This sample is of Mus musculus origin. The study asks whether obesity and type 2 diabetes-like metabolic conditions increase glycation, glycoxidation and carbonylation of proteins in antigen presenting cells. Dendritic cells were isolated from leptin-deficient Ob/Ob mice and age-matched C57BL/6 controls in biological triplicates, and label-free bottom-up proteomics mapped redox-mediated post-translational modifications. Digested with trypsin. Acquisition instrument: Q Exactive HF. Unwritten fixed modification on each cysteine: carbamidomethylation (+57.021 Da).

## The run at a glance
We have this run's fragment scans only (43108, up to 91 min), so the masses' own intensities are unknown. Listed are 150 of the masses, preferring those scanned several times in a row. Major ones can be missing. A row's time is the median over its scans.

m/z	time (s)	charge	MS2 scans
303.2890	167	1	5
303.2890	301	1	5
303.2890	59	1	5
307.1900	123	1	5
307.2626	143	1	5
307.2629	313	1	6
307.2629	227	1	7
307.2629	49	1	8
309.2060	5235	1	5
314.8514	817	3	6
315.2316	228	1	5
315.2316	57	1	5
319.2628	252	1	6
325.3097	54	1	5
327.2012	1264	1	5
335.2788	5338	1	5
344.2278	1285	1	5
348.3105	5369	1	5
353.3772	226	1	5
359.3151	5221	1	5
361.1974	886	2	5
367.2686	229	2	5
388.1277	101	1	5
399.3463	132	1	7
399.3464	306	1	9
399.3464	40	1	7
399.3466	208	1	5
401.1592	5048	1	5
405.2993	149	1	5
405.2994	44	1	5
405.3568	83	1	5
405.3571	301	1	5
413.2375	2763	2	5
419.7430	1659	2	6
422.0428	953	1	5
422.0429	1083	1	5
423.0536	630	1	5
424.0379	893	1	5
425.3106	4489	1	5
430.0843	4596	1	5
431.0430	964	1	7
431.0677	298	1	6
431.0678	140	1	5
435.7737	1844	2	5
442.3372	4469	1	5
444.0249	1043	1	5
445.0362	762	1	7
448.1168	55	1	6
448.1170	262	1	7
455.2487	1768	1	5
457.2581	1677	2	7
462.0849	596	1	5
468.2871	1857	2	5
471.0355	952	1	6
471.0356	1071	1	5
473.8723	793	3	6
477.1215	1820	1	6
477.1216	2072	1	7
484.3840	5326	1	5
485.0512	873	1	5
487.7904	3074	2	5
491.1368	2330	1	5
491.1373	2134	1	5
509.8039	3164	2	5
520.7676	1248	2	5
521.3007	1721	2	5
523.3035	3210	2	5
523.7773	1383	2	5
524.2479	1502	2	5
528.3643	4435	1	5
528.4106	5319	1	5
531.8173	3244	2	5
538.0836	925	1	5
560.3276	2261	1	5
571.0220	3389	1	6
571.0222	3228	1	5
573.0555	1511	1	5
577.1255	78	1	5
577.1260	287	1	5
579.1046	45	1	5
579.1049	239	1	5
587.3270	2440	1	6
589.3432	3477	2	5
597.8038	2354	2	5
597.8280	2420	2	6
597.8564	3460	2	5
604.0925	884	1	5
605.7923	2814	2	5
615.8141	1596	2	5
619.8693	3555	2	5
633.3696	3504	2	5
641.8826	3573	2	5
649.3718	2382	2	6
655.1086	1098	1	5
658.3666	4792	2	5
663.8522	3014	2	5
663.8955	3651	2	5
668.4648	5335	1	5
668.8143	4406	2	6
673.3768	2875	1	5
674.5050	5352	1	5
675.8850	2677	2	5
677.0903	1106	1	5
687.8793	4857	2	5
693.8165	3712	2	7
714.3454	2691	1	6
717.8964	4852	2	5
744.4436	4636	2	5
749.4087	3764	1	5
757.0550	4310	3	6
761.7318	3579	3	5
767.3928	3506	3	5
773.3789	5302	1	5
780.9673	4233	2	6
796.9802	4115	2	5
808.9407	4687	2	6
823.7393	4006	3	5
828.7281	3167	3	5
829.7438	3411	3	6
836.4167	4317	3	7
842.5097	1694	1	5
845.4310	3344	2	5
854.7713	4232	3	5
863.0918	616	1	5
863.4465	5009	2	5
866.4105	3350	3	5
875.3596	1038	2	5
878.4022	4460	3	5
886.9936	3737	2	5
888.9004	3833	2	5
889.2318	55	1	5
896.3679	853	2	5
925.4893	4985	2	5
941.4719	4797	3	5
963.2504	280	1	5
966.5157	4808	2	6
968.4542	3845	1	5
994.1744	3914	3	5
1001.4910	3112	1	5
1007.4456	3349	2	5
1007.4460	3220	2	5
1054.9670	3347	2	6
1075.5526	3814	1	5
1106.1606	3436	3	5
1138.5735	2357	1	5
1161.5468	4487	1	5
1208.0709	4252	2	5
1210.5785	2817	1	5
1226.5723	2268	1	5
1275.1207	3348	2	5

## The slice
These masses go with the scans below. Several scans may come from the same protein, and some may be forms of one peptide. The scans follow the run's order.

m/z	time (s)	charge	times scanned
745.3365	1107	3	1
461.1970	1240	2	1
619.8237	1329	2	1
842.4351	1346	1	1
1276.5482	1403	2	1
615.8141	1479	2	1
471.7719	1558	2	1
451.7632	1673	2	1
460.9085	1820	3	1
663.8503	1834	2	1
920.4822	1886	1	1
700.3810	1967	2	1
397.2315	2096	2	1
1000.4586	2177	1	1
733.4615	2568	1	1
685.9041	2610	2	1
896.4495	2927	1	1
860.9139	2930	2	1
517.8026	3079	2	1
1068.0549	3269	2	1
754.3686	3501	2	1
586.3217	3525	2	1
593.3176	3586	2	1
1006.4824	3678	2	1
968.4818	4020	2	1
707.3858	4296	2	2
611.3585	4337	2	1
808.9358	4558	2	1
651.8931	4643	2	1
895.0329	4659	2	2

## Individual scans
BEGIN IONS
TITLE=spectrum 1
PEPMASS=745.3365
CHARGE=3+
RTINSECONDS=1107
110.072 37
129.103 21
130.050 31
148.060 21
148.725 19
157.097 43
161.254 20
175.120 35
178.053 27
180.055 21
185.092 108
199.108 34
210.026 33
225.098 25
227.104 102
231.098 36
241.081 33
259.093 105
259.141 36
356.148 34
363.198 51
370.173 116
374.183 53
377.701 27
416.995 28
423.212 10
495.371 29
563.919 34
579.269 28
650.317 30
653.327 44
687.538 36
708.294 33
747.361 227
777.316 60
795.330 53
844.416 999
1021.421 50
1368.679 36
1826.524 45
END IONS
Fragment annotation:
H immonium: 110.072
int SP-CO: 157.097
y1: 175.120
int SP: 185.092
int PE-CO: 199.108
b2: 225.098
int PE: 227.104
int EE-CO: 231.098
int EE-H2O: 241.081
int EE: 259.093
y2-NH3: 259.141
y3: 363.198
int PSGQ: 370.173
y7++: 374.183
y5: 579.269
y6: 650.317
b7: 708.294
y7: 747.361
b8-H2O: 777.316
b8: 795.330
y8: 844.416
b10: 1021.421
Best match: HSPEEGASPEPSGQPPATDSTR
Reliability: 0.90

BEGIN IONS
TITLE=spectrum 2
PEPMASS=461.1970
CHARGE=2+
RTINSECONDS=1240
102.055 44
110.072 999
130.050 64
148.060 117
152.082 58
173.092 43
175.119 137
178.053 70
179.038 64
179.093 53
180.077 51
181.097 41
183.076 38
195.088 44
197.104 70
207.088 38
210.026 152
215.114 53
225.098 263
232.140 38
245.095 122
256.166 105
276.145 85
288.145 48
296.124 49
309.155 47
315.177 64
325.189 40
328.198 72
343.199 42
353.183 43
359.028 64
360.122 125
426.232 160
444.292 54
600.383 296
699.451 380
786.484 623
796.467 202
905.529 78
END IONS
Fragment annotation: none made
Best match: unassigned

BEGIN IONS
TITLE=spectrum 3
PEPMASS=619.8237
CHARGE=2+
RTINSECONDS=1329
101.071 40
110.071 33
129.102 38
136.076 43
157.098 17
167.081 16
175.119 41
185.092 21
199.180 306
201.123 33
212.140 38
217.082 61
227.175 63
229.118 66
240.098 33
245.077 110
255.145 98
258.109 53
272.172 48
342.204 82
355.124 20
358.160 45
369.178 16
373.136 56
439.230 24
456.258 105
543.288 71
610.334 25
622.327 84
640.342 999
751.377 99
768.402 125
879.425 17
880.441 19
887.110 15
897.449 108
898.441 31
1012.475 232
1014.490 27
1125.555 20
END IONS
Fragment annotation:
Q immonium: 101.071
int PS-CO: 157.098
int PS-H2O: 167.081
y1: 175.119
int PS: 185.092
a2: 199.180
int LD-CO: 201.123
int DE-CO: 217.082
b2: 227.175
int LD: 229.118
int EQ-H2O: 240.098
int DE: 245.077
y2-NH3: 255.145
int EQ: 258.109
y2: 272.172
b3: 342.204
int DEQ-H2O: 355.124
int LDE: 358.160
int PSPS: 369.178
int DEQ: 373.136
y4-NH3: 439.230
y4: 456.258
y5: 543.288
y6-H2O: 622.327
y6: 640.342
y7-NH3: 751.377
y7: 768.402
y8-H2O: 879.425
b8: 880.441
y8: 897.449
y9: 1012.475
y10: 1125.555
Best match: ILDEQPSPSPR
Reliability: 0.99

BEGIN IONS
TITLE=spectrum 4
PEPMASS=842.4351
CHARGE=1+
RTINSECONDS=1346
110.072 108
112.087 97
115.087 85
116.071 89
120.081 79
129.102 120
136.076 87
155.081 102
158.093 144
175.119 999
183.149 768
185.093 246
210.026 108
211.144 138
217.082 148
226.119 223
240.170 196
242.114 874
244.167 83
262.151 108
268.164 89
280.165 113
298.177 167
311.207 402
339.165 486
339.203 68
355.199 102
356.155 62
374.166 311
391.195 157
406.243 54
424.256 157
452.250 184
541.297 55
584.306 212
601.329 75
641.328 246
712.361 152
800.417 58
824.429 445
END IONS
Fragment annotation:
R-NH3 immonium: 112.087
int GP: 155.081
y1: 175.119
int PI-CO: 183.149
b2: 185.093
int PI: 211.144
int SE: 217.082
int AGP: 226.119
b3: 242.114
int GPI: 268.164
int PIS-H2O: 280.165
int PIS: 298.177
b4: 339.165
int AGPI: 339.203
int GPIS: 355.199
y3: 391.195
a5: 424.256
b5: 452.250
y5-NH3: 584.306
y5: 601.329
y6-NH3: 641.328
y7-NH3: 712.361
parent-H2O: 824.429
Best match: (ac)-AAGPISER
Reliability: 0.99

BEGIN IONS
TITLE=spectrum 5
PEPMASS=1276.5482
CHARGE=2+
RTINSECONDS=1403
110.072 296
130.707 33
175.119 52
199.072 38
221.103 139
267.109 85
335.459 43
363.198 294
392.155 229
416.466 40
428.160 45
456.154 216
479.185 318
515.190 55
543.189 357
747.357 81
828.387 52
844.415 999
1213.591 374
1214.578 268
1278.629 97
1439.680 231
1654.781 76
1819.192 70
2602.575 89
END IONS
Compared with scan 1, this peptide measures about 318.09 Da heavier. Recurring here: that scan's y1, y3, y7 and y8. Shifted by that mass: scan 1's b2 to 543.189 (b4 here).
Fragment annotation:
H immonium: 110.072
y1: 175.119
int EH: 267.109
y3: 363.198
b3-CH4SO: 392.155
a3: 428.160
b3: 456.154
a4: 515.190
b4: 543.189
y7: 747.357
y8: 844.415
y12: 1213.591
y14: 1439.680
y17: 1654.781
Best match: (ac)-M(ox)EHSPEEGASPEPSGQPPATDSTR
Reliability: 0.90

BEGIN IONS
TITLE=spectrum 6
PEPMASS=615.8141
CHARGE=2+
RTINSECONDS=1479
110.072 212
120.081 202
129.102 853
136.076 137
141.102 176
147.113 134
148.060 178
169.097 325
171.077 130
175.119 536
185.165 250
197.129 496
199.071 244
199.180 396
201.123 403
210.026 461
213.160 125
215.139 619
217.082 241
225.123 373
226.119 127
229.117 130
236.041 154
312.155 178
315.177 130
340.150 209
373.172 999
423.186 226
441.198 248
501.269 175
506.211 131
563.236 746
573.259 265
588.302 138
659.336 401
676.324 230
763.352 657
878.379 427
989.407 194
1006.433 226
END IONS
Fragment annotation:
y1: 148.060
a2: 215.139
b2-H2O: 225.123
int PAG: 226.119
b3-H2O: 340.150
y4: 373.172
b4-H2O: 441.198
y5: 501.269
y6: 588.302
y7: 659.336
Best match: ELDTIASKPAGE
Reliability: 0.90

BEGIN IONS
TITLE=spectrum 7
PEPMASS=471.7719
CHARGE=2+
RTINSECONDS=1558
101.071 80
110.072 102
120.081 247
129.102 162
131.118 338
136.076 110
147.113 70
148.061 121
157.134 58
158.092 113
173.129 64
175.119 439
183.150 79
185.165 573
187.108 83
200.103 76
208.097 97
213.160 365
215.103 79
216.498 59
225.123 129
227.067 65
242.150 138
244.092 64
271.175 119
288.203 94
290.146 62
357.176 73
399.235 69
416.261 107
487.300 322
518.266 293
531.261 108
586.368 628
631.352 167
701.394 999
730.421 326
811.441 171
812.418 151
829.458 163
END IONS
Fragment annotation:
Q immonium: 101.071
y1-NH3: 158.092
y1: 175.119
int DV-CO: 187.108
int AQ: 200.103
int DV: 215.103
b2-NH3: 225.123
b2: 242.150
int QD: 244.092
y2-NH3: 271.175
y2: 288.203
b3: 357.176
y3-NH3: 399.235
y3: 416.261
y4: 487.300
y5: 586.368
y6: 701.394
y7-H2O: 811.441
y7: 829.458
Best match: LQDVAQLR
Reliability: 0.99

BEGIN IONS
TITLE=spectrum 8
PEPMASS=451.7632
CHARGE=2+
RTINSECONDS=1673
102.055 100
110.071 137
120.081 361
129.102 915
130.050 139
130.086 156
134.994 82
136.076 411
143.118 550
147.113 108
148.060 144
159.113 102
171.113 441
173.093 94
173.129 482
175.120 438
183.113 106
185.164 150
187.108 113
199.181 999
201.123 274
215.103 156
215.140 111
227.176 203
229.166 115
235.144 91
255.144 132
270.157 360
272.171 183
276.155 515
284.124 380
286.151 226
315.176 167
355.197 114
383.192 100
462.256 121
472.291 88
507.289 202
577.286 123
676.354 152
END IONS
Fragment annotation:
E immonium: 102.055
y1-H2O: 130.050
y1: 148.060
a2: 199.181
b2: 227.176
y2: 276.155
y4: 462.256
y5: 577.286
y6: 676.354
Best match: LIVDSVKE
Reliability: 0.99

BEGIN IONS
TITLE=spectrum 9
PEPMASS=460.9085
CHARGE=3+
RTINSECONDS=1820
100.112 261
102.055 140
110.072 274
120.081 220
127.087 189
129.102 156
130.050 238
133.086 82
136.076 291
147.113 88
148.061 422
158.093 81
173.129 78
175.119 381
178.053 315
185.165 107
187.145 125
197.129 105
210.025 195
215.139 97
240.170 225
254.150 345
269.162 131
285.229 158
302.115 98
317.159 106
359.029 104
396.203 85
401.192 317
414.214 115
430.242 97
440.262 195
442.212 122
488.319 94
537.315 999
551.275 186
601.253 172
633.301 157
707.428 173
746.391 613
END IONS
Fragment annotation:
E immonium: 102.055
H immonium: 110.072
y1-H2O: 130.050
y1: 148.061
b6++: 317.159
b8++: 430.242
b6: 633.301
b7: 746.391
Best match: TSHGHLLLVSSTE
Reliability: 0.75
Alternative assignments: anything else (confidence 0.25)

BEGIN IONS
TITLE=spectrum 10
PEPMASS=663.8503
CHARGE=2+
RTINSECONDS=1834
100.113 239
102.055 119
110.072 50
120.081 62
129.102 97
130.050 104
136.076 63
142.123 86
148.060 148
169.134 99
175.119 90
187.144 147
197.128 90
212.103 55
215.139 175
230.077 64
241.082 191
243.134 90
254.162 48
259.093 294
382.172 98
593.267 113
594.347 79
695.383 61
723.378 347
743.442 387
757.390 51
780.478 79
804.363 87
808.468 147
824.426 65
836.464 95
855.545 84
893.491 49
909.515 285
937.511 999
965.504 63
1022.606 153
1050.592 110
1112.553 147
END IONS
Fragment annotation:
E immonium: 102.055
y1-H2O: 130.050
y1: 148.060
a2: 187.144
b2-H2O: 197.128
b2: 215.139
int EL: 243.134
int PR: 254.162
y2-H2O: 259.093
a8: 780.478
b8: 808.468
a9: 909.515
b9: 937.511
a10: 1022.606
b10: 1050.592
y10: 1112.553
Best match: LTPRPTAAELEE
Reliability: 0.80
Alternative assignments: anything else (confidence 0.20)

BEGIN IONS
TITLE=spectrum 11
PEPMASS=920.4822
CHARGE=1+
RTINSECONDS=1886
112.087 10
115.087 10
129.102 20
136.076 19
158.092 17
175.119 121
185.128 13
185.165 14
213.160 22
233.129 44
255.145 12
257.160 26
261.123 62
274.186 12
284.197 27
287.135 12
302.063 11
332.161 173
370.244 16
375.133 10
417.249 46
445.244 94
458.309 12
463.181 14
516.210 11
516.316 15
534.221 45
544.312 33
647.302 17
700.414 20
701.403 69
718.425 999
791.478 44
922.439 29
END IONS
Fragment annotation:
R-NH3 immonium: 112.087
Y immonium: 136.076
y1: 175.119
int AL: 185.128
int LV-CO: 185.165
int LV: 213.160
int PY-CO: 233.129
int PY: 261.123
y2: 274.186
int ALV: 284.197
int PYA: 332.161
int PYAL: 445.244
y4: 458.309
b4: 463.181
b5-H2O: 516.210
b5: 534.221
int PYALV: 544.312
b6: 647.302
y6-NH3: 701.403
y6: 718.425
Best match: SDPYALVR
Reliability: 0.99

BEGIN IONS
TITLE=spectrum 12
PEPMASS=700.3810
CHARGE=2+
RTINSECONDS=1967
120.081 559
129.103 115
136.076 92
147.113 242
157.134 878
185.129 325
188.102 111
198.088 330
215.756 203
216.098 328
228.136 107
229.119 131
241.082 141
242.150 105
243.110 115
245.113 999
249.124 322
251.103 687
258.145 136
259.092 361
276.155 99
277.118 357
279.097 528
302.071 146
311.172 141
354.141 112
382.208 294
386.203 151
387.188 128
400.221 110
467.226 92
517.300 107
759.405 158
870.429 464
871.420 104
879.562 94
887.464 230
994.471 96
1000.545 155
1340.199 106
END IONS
Fragment annotation:
y1-H2O: 129.103
y1: 147.113
a2: 157.134
b2: 185.129
y2-H2O: 258.145
y2: 276.155
b4-H2O: 382.208
y3-H2O: 386.203
y3-NH3: 387.188
b4: 400.221
y4: 517.300
y6: 759.405
y7-NH3: 870.429
y7: 887.464
y8: 1000.545
Best match: ALNTIQNQLQEK
Reliability: 0.99

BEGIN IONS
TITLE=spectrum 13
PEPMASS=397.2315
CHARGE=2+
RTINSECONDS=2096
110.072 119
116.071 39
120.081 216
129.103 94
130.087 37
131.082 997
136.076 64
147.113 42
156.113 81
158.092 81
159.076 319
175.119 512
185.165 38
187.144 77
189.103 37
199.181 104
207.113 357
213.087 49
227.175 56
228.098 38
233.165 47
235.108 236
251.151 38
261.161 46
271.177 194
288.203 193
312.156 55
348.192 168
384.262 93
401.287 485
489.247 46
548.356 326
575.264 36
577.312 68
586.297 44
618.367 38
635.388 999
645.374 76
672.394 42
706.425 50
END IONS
Fragment annotation:
F immonium: 120.081
a2: 131.082
y1-NH3: 158.092
b2: 159.076
y1: 175.119
int LI-CO: 199.181
int SF-CO: 207.113
int LI: 227.175
b3-H2O: 228.098
int FL-CO: 233.165
int SF: 235.108
int FL: 261.161
y2-NH3: 271.177
y2: 288.203
int SFL: 348.192
y3-NH3: 384.262
y3: 401.287
y4: 548.356
y5-NH3: 618.367
y5: 635.388
y6: 706.425
Best match: SASFLIR
Reliability: 0.99

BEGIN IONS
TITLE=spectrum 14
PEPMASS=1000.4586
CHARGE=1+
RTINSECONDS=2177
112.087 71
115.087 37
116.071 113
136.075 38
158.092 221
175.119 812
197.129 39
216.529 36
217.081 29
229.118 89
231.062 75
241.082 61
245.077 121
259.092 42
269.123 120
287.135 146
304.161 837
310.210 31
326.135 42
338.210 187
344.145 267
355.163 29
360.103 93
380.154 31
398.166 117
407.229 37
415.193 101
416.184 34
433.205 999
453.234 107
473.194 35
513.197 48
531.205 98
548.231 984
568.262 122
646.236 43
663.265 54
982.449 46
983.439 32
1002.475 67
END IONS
Fragment annotation:
R-NH3 immonium: 112.087
y1: 175.119
a2: 197.129
int DE-CO: 217.081
int LD: 229.118
int DD: 231.062
int EE-H2O: 241.082
int DE: 245.077
int EE: 259.092
y2: 304.161
a3: 310.210
b3: 338.210
int LDD: 344.145
int DDE: 360.103
y3-H2O: 415.193
y3: 433.205
b4: 453.234
y4-NH3: 531.205
y4: 548.231
b5: 568.262
y5-NH3: 646.236
y5: 663.265
parent-H2O: 982.449
parent-NH3: 983.439
Best match: (pyro)-QLLDDEER
Reliability: 0.99

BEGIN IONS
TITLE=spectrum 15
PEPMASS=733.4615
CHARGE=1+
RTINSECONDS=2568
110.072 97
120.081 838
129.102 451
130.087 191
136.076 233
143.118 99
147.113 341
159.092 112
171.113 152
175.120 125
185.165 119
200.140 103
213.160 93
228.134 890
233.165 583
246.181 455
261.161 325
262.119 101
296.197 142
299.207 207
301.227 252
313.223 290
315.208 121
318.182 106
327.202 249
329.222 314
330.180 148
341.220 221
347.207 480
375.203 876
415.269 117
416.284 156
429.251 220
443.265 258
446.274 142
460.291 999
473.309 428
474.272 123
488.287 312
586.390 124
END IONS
Fragment annotation:
F immonium: 120.081
y1-H2O: 129.102
y1: 147.113
int LGG: 228.134
a2: 233.165
y2: 246.181
b2: 261.161
b3: 318.182
int GGLV: 327.202
int LGGL: 341.220
a4: 347.207
b4: 375.203
y4: 416.284
a5: 460.291
y5: 473.309
b5: 488.287
y6: 586.390
Best match: FLGGLVK
Reliability: 0.99

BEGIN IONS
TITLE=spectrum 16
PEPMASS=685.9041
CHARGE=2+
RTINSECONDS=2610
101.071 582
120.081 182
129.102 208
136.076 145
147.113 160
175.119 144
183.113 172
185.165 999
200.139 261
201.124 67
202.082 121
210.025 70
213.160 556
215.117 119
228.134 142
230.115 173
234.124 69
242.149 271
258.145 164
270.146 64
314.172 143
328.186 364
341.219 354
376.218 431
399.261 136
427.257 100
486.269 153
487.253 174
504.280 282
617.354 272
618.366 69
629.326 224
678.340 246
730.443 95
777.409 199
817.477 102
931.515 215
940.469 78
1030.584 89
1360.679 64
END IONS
Fragment annotation:
Q immonium: 101.071
y1-H2O: 129.102
y1: 147.113
int SL-H2O: 183.113
a2: 185.165
int QV-CO: 200.139
int SL: 201.124
int NS: 202.082
b2: 213.160
int QV: 228.134
int QT: 230.115
int LQ: 242.149
y2-NH3: 258.145
b3: 341.219
y3: 376.218
y4-H2O: 486.269
y4-NH3: 487.253
y4: 504.280
y5: 617.354
y6: 730.443
y7: 817.477
y8: 931.515
y9: 1030.584
Best match: VLQVNSLIQTQK
Reliability: 0.99

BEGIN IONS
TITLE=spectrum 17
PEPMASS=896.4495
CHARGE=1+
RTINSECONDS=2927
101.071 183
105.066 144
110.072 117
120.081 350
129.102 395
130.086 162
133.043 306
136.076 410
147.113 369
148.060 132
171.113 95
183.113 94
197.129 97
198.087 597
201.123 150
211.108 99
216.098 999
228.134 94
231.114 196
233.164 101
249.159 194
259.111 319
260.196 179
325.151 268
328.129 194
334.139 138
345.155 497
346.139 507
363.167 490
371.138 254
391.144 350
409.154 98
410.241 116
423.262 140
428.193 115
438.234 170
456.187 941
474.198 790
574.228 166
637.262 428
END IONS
Fragment annotation:
Q immonium: 101.071
F immonium: 120.081
y1-H2O: 129.102
Y immonium: 136.076
y1: 147.113
int SQ-H2O: 198.087
int SQ: 216.098
a2: 231.114
b2: 259.111
y2: 260.196
int FSQ-H2O: 345.155
b3: 346.139
int FSQ: 363.167
y3: 423.262
b4-H2O: 456.187
b4: 474.198
b5: 637.262
Best match: (pyro)-QFSQYIK
Reliability: 0.99

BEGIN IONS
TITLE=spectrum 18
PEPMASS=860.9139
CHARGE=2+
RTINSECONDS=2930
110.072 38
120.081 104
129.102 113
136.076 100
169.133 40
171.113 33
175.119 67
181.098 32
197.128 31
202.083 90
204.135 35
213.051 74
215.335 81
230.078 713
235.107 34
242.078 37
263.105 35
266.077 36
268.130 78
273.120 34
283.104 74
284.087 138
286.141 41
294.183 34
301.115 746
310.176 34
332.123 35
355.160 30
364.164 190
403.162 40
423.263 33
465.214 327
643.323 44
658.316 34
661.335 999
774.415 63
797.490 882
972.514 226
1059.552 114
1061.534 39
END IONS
Fragment annotation:
F immonium: 120.081
y1-H2O: 129.102
int PV-CO: 169.133
int AV: 171.113
int PV: 197.128
a2: 202.083
y2: 204.135
b2-NH3: 213.051
b2: 230.078
int FS: 235.107
int DF: 263.105
a3: 273.120
b3-H2O: 283.104
b3-NH3: 284.087
int DAV: 286.141
b3: 301.115
y3: 364.164
y4: 465.214
y6-H2O: 643.323
y6: 661.335
y7: 774.415
y9: 972.514
y10: 1059.552
Best match: NDAVDFSPTLPVTCGK
Reliability: 0.99

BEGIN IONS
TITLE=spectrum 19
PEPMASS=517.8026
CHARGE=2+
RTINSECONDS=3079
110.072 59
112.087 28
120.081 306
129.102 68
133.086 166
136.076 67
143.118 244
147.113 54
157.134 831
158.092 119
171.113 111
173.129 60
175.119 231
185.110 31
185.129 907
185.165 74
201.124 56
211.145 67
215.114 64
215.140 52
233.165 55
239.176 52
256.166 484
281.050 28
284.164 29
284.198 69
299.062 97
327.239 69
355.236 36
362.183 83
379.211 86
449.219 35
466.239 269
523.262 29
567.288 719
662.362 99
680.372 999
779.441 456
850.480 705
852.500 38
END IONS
Fragment annotation:
R-NH3 immonium: 112.087
F immonium: 120.081
int AV-CO: 143.118
a2: 157.134
y1-NH3: 158.092
int AV: 171.113
y1: 175.119
b2: 185.129
y2-NH3: 215.114
int LT: 215.140
b3: 256.166
int LAV: 284.198
a4: 327.239
b4: 355.236
y3-NH3: 362.183
y3: 379.211
y4-NH3: 449.219
y4: 466.239
y5: 567.288
y6-H2O: 662.362
y6: 680.372
y7: 779.441
y8: 850.480
Best match: ALAVLTSFGR
Reliability: 0.99

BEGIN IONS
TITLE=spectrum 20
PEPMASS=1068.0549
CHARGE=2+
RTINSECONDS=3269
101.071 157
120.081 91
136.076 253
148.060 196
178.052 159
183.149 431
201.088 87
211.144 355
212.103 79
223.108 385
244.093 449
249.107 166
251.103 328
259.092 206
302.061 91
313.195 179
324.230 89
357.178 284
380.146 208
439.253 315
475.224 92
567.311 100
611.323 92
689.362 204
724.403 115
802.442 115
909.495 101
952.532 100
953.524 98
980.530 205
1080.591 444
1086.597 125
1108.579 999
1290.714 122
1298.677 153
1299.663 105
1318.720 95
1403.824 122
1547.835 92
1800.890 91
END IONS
Fragment annotation:
Q immonium: 101.071
y1: 148.060
y2-H2O: 259.092
b3: 313.195
int PII: 324.230
int IDQ: 357.178
int PIID: 439.253
int PIIDQ: 567.311
b6: 611.323
b7: 724.403
b9: 909.495
a10: 952.532
b10: 980.530
a11: 1080.591
b11: 1108.579
b13: 1318.720
Best match: VGRPSNIGQAQPIIDQLAEE
Reliability: 0.90

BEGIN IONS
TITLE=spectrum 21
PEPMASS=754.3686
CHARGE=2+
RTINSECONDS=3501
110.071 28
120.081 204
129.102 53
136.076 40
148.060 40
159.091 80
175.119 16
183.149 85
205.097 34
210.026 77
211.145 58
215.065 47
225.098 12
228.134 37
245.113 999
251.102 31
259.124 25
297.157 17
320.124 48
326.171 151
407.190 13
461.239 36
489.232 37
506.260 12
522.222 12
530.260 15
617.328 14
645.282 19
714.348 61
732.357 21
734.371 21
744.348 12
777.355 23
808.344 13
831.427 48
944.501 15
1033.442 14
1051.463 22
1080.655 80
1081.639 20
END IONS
Fragment annotation:
F immonium: 120.081
Y immonium: 136.076
y1: 148.060
int PL-CO: 183.149
b2: 205.097
int PL: 211.145
y2: 245.113
b3: 320.124
int DPL: 326.171
int DYK: 407.190
int PLDY: 489.232
int YKDV: 506.260
int DYKD: 522.222
b5: 530.260
int PLDYK: 617.328
b6: 645.282
int PLDYKD: 732.357
b7: 808.344
b9: 1051.463
Best match: FGDPLDYKDVIPE
Reliability: 0.99

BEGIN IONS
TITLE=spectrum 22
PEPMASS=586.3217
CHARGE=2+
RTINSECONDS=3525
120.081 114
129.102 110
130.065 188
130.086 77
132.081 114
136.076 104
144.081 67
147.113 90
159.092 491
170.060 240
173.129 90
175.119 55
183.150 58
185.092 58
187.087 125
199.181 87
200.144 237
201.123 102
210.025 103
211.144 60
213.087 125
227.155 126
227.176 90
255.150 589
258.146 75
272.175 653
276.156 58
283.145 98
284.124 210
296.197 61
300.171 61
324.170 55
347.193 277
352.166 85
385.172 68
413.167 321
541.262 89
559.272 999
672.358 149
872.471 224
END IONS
Fragment annotation:
y1-H2O: 129.102
y1-NH3: 130.086
y1: 147.113
W immonium: 159.092
int LS-CO: 173.129
int LP-CO: 183.150
int PD-CO: 185.092
int LL-CO: 199.181
int LS: 201.123
int LP: 211.144
int PD: 213.087
int LL: 227.176
y2-H2O: 258.146
a2: 272.175
y2: 276.156
int PDA: 284.124
b2: 300.171
y3: 347.193
int PDAE: 413.167
y5-H2O: 541.262
y5: 559.272
y6: 672.358
y8: 872.471
Best match: WLSLLPDAEK
Reliability: 0.99

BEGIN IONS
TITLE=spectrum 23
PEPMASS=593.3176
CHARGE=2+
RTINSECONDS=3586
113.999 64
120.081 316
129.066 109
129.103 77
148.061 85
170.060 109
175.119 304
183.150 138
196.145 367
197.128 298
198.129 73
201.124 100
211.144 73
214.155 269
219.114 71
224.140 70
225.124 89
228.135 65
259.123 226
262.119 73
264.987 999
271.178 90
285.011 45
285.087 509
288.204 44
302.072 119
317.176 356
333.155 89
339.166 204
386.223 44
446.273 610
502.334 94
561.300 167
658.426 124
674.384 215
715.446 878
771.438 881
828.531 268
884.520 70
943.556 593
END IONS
Fragment annotation:
y1: 175.119
y2-NH3: 271.178
y2: 288.204
y7++: 386.223
y4: 446.273
y5: 561.300
y6: 674.384
y7: 771.438
y8: 884.520
Best match: WDLPLDGTLR
Reliability: 0.99

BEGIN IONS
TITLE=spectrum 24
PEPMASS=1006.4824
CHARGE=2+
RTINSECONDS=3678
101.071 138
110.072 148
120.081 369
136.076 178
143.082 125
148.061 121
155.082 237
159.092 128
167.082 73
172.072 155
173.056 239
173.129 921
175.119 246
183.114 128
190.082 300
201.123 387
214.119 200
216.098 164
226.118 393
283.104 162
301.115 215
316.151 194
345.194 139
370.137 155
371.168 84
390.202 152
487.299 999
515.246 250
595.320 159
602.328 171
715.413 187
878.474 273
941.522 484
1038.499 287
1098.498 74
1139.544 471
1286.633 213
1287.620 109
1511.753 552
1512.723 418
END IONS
Fragment annotation:
Q immonium: 101.071
F immonium: 120.081
Y immonium: 136.076
int PG: 155.082
int DG: 173.056
a2: 173.129
y1: 175.119
b2-H2O: 183.114
b2: 201.123
int QP: 226.118
int DGQ: 301.115
b3: 316.151
y5: 487.299
y6: 602.328
y7: 715.413
y8: 878.474
y9: 1038.499
y10: 1139.544
y11: 1286.633
y14: 1511.753
Best match: SIDGQPGAFTCYLDAGLAR
Reliability: 0.99

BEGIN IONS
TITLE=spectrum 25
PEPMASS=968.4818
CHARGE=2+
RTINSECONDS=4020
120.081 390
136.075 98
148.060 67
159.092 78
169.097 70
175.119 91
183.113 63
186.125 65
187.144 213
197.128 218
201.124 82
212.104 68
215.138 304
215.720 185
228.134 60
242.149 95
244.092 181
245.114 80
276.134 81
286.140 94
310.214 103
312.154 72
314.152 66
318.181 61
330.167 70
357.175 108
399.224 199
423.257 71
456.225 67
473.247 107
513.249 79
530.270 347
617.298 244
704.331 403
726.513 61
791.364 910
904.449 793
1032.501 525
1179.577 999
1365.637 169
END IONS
Fragment annotation:
F immonium: 120.081
W immonium: 159.092
y1: 175.119
int LS-H2O: 183.113
a2: 187.144
b2-H2O: 197.128
int LS: 201.124
int PN: 212.104
b2: 215.138
int QL: 242.149
int DQ: 244.092
int FQ: 276.134
b3-H2O: 310.214
int TLD-H2O: 312.154
int TLD: 330.167
int LDQ: 357.175
y4-NH3: 456.225
y4: 473.247
y5-NH3: 513.249
y5: 530.270
y6: 617.298
y7: 704.331
y8: 791.364
b7: 904.449
b8: 1032.501
y11: 1179.577
y12: 1365.637
Best match: LTLDQWFQLSSSGPNSR
Reliability: 0.99

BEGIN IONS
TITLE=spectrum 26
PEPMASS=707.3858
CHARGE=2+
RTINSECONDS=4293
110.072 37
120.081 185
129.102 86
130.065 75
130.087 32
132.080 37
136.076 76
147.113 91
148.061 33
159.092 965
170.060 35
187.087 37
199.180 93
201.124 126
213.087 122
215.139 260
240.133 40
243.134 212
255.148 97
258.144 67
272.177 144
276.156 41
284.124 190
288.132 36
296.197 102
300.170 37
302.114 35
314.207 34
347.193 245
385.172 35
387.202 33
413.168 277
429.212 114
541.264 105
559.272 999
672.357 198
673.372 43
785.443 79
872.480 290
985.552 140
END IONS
Relative to scan 22, the neutral mass is about 242.13 Da heavier. Recurring here: scan 22's y1, y2, y3, y5, y6 and y8.
Fragment annotation:
y1-H2O: 129.102
y1-NH3: 130.087
y1: 147.113
W immonium: 159.092
int LS: 201.124
int PD: 213.087
a2: 215.139
b2: 243.134
y2-H2O: 258.144
int WL-CO: 272.177
y2: 276.156
int PDA: 284.124
int LSL-H2O: 296.197
int WL: 300.170
int LSL: 314.207
y3: 347.193
int WLS: 387.202
int PDAE: 413.168
b3: 429.212
y5-H2O: 541.264
y5: 559.272
y6: 672.357
y7: 785.443
y8: 872.480
y9: 985.552
Best match: LEWLSLLPDAEK
Reliability: 0.99

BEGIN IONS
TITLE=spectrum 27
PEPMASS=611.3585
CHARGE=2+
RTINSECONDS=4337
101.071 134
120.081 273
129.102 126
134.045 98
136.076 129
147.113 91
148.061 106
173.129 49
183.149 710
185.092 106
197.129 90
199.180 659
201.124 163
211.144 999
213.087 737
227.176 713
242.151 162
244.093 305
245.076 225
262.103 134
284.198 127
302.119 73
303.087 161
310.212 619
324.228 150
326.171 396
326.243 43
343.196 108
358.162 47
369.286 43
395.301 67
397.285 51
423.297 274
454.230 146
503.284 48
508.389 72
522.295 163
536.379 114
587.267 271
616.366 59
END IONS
Fragment annotation:
Q immonium: 101.071
y1: 134.045
a2: 199.180
b2: 227.176
y2-H2O: 244.093
y2-NH3: 245.076
y2: 262.103
int LVP: 310.212
int PDL: 326.171
b3: 326.243
y3-NH3: 358.162
a4: 395.301
b4: 423.297
int PDLQ: 454.230
a5: 508.389
int PLVPD: 522.295
b5: 536.379
y5: 587.267
Best match: LLVPLVPDLQD
Reliability: 0.99

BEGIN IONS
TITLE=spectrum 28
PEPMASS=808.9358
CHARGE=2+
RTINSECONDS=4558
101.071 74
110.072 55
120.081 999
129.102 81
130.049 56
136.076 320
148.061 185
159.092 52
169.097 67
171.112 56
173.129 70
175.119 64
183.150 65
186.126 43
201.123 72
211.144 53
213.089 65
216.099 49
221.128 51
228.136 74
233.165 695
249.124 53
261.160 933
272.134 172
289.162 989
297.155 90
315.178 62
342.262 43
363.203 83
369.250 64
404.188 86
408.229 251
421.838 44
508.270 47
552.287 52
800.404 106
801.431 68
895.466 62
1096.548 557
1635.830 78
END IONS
Fragment annotation:
Q immonium: 101.071
F immonium: 120.081
W immonium: 159.092
int PA: 169.097
y1: 175.119
int LP-CO: 183.150
int LP: 211.144
a2: 233.165
b2: 261.160
y2-NH3: 272.134
y2: 289.162
int PAQ: 297.155
y3: 404.188
b3: 408.229
y6: 800.404
y9: 1096.548
Best match: LFFLPAQPLWN(deam)NR
Reliability: 0.99

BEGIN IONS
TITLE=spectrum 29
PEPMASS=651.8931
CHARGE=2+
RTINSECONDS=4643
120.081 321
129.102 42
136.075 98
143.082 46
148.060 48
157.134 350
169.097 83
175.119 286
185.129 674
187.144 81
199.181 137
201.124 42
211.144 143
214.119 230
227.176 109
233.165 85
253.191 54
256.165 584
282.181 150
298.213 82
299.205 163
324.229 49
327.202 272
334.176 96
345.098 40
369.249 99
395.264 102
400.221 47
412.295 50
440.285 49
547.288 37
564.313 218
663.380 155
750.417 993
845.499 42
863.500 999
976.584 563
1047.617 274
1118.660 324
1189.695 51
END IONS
Fragment annotation:
F immonium: 120.081
int AA: 143.082
a2: 157.134
y1: 175.119
b2: 185.129
int LL-CO: 199.181
int LS: 201.124
int AAA: 214.119
int LL: 227.176
b3: 256.165
int ALL: 298.213
a4: 299.205
b4: 327.202
int SVF: 334.176
int AALL: 369.249
y3-NH3: 400.221
a5: 412.295
b5: 440.285
y4-NH3: 547.288
y4: 564.313
y5: 663.380
y6: 750.417
y7-H2O: 845.499
y7: 863.500
y8: 976.584
y9: 1047.617
y10: 1118.660
y11: 1189.695
Best match: LAAALLSVFLER
Reliability: 0.99

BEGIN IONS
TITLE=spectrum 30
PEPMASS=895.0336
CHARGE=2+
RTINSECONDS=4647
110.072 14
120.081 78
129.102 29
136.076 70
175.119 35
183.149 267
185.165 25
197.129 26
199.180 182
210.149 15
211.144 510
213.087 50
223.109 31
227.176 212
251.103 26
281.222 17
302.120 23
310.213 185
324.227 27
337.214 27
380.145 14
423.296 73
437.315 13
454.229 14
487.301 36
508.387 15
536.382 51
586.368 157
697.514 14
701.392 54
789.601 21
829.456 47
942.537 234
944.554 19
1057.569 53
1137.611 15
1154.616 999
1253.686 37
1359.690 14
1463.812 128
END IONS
Compared with scan 27, this peptide measures about 567.35 Da heavier. Shared peaks include that scan's b2, b4 and b5. Moved by the same mass: scan 27's y1 to 701.392 (y6 here), y2 to 829.456 (y7 here), y5 to 1154.616 (y10 here).
Fragment annotation:
y1: 175.119
int PL-CO: 183.149
int VP: 197.129
a2: 199.180
int PL: 211.144
int PD: 213.087
b2: 227.176
int LVP: 310.213
b4: 423.296
int PDLQ: 454.229
y4: 487.301
a5: 508.387
b5: 536.382
y5: 586.368
y6: 701.392
y7: 829.456
y8: 942.537
y9: 1057.569
y10: 1154.616
y11: 1253.686
y13: 1463.812
Best match: LLVPLVPDLQDVAQLR
Reliability: 0.99

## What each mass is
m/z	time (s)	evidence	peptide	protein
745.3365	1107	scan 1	HSPEEGASPEPSGQPPATDSTR	Esyt1
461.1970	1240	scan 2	unknown	-
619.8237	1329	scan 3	ILDEQPSPSPR	Sp110
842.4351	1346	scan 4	(ac)-AAGPISER	Sf3b4
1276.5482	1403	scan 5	(ac)-M(ox)EHSPEEGASPEPSGQPPATDSTR	Esyt1
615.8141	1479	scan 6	ELDTIASKPAGE	Itgam
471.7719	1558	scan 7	LQDVAQLR	Esyt1
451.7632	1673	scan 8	LIVDSVKE	Rad21
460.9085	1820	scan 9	TSHGHLLLVSSTE (uncertain)	Itgam, if the peptide is right
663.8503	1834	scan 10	LTPRPTAAELEE (uncertain)	Esyt1, if the peptide is right
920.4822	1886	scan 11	SDPYALVR	Esyt1
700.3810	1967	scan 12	ALNTIQNQLQEK	Itgam
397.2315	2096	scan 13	SASFLIR	Esyt1
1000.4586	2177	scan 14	(pyro)-QLLDDEER	Esyt1
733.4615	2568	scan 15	FLGGLVK	Esyt1
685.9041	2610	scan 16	VLQVNSLIQTQK	Esyt1
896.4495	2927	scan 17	(pyro)-QFSQYIK	Rpl5
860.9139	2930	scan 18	NDAVDFSPTLPVTCGK	Sp110
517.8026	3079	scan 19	ALAVLTSFGR	Esyt1
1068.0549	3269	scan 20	VGRPSNIGQAQPIIDQLAEE	Puf60
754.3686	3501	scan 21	FGDPLDYKDVIPE	Itgam
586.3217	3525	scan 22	WLSLLPDAEK	Esyt1
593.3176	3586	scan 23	WDLPLDGTLR	Esyt1
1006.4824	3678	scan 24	SIDGQPGAFTCYLDAGLAR	Rpl5
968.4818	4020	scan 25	LTLDQWFQLSSSGPNSR	Esyt1
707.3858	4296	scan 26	LEWLSLLPDAEK	Esyt1
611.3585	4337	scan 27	LLVPLVPDLQD	Esyt1
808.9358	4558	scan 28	LFFLPAQPLWN(deam)NR	Rad21
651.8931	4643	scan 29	LAAALLSVFLER	Esyt1
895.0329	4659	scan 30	LLVPLVPDLQDVAQLR	Esyt1

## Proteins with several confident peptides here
- Scans 1, 5, 7, 11, 13, 14, 15, 16, 19, 22, 23, 25, 26, 27, 29 and 30: 16 peptides of Extended synaptotagmin-1 (Esyt1, Q3U7R1). These scans cover residues 1-24, 41-50, 97-104, 298-313, 346-353, 436-447, 560-576, 652-658, 767-778, 782-793, 835-841 and 1031-1040 of its 1092 residues. Scan 10 may belong here too.
- Scans 3 and 18: 2 peptides of Sp110 nuclear body protein (Sp110, Q8BVK9). These scans cover residues 169-179 and 353-368 of its 445 residues.
- Scans 6, 12 and 21: 3 peptides of Integrin alpha-M (Itgam, P05555). These scans cover residues 262-274, 299-310 and 320-331 of its 1153 residues. Scan 9 may belong here too.
- Scans 8 and 28: 2 peptides of Double-strand-break repair protein rad21 homolog (Rad21, Q61550). These scans cover residues 324-331 and 372-384 of its 635 residues.
- Scans 17 and 24: 2 peptides of Large ribosomal subunit protein uL18 (Rpl5, P47962). These scans cover residues 134-152 and 222-228 of its 297 residues.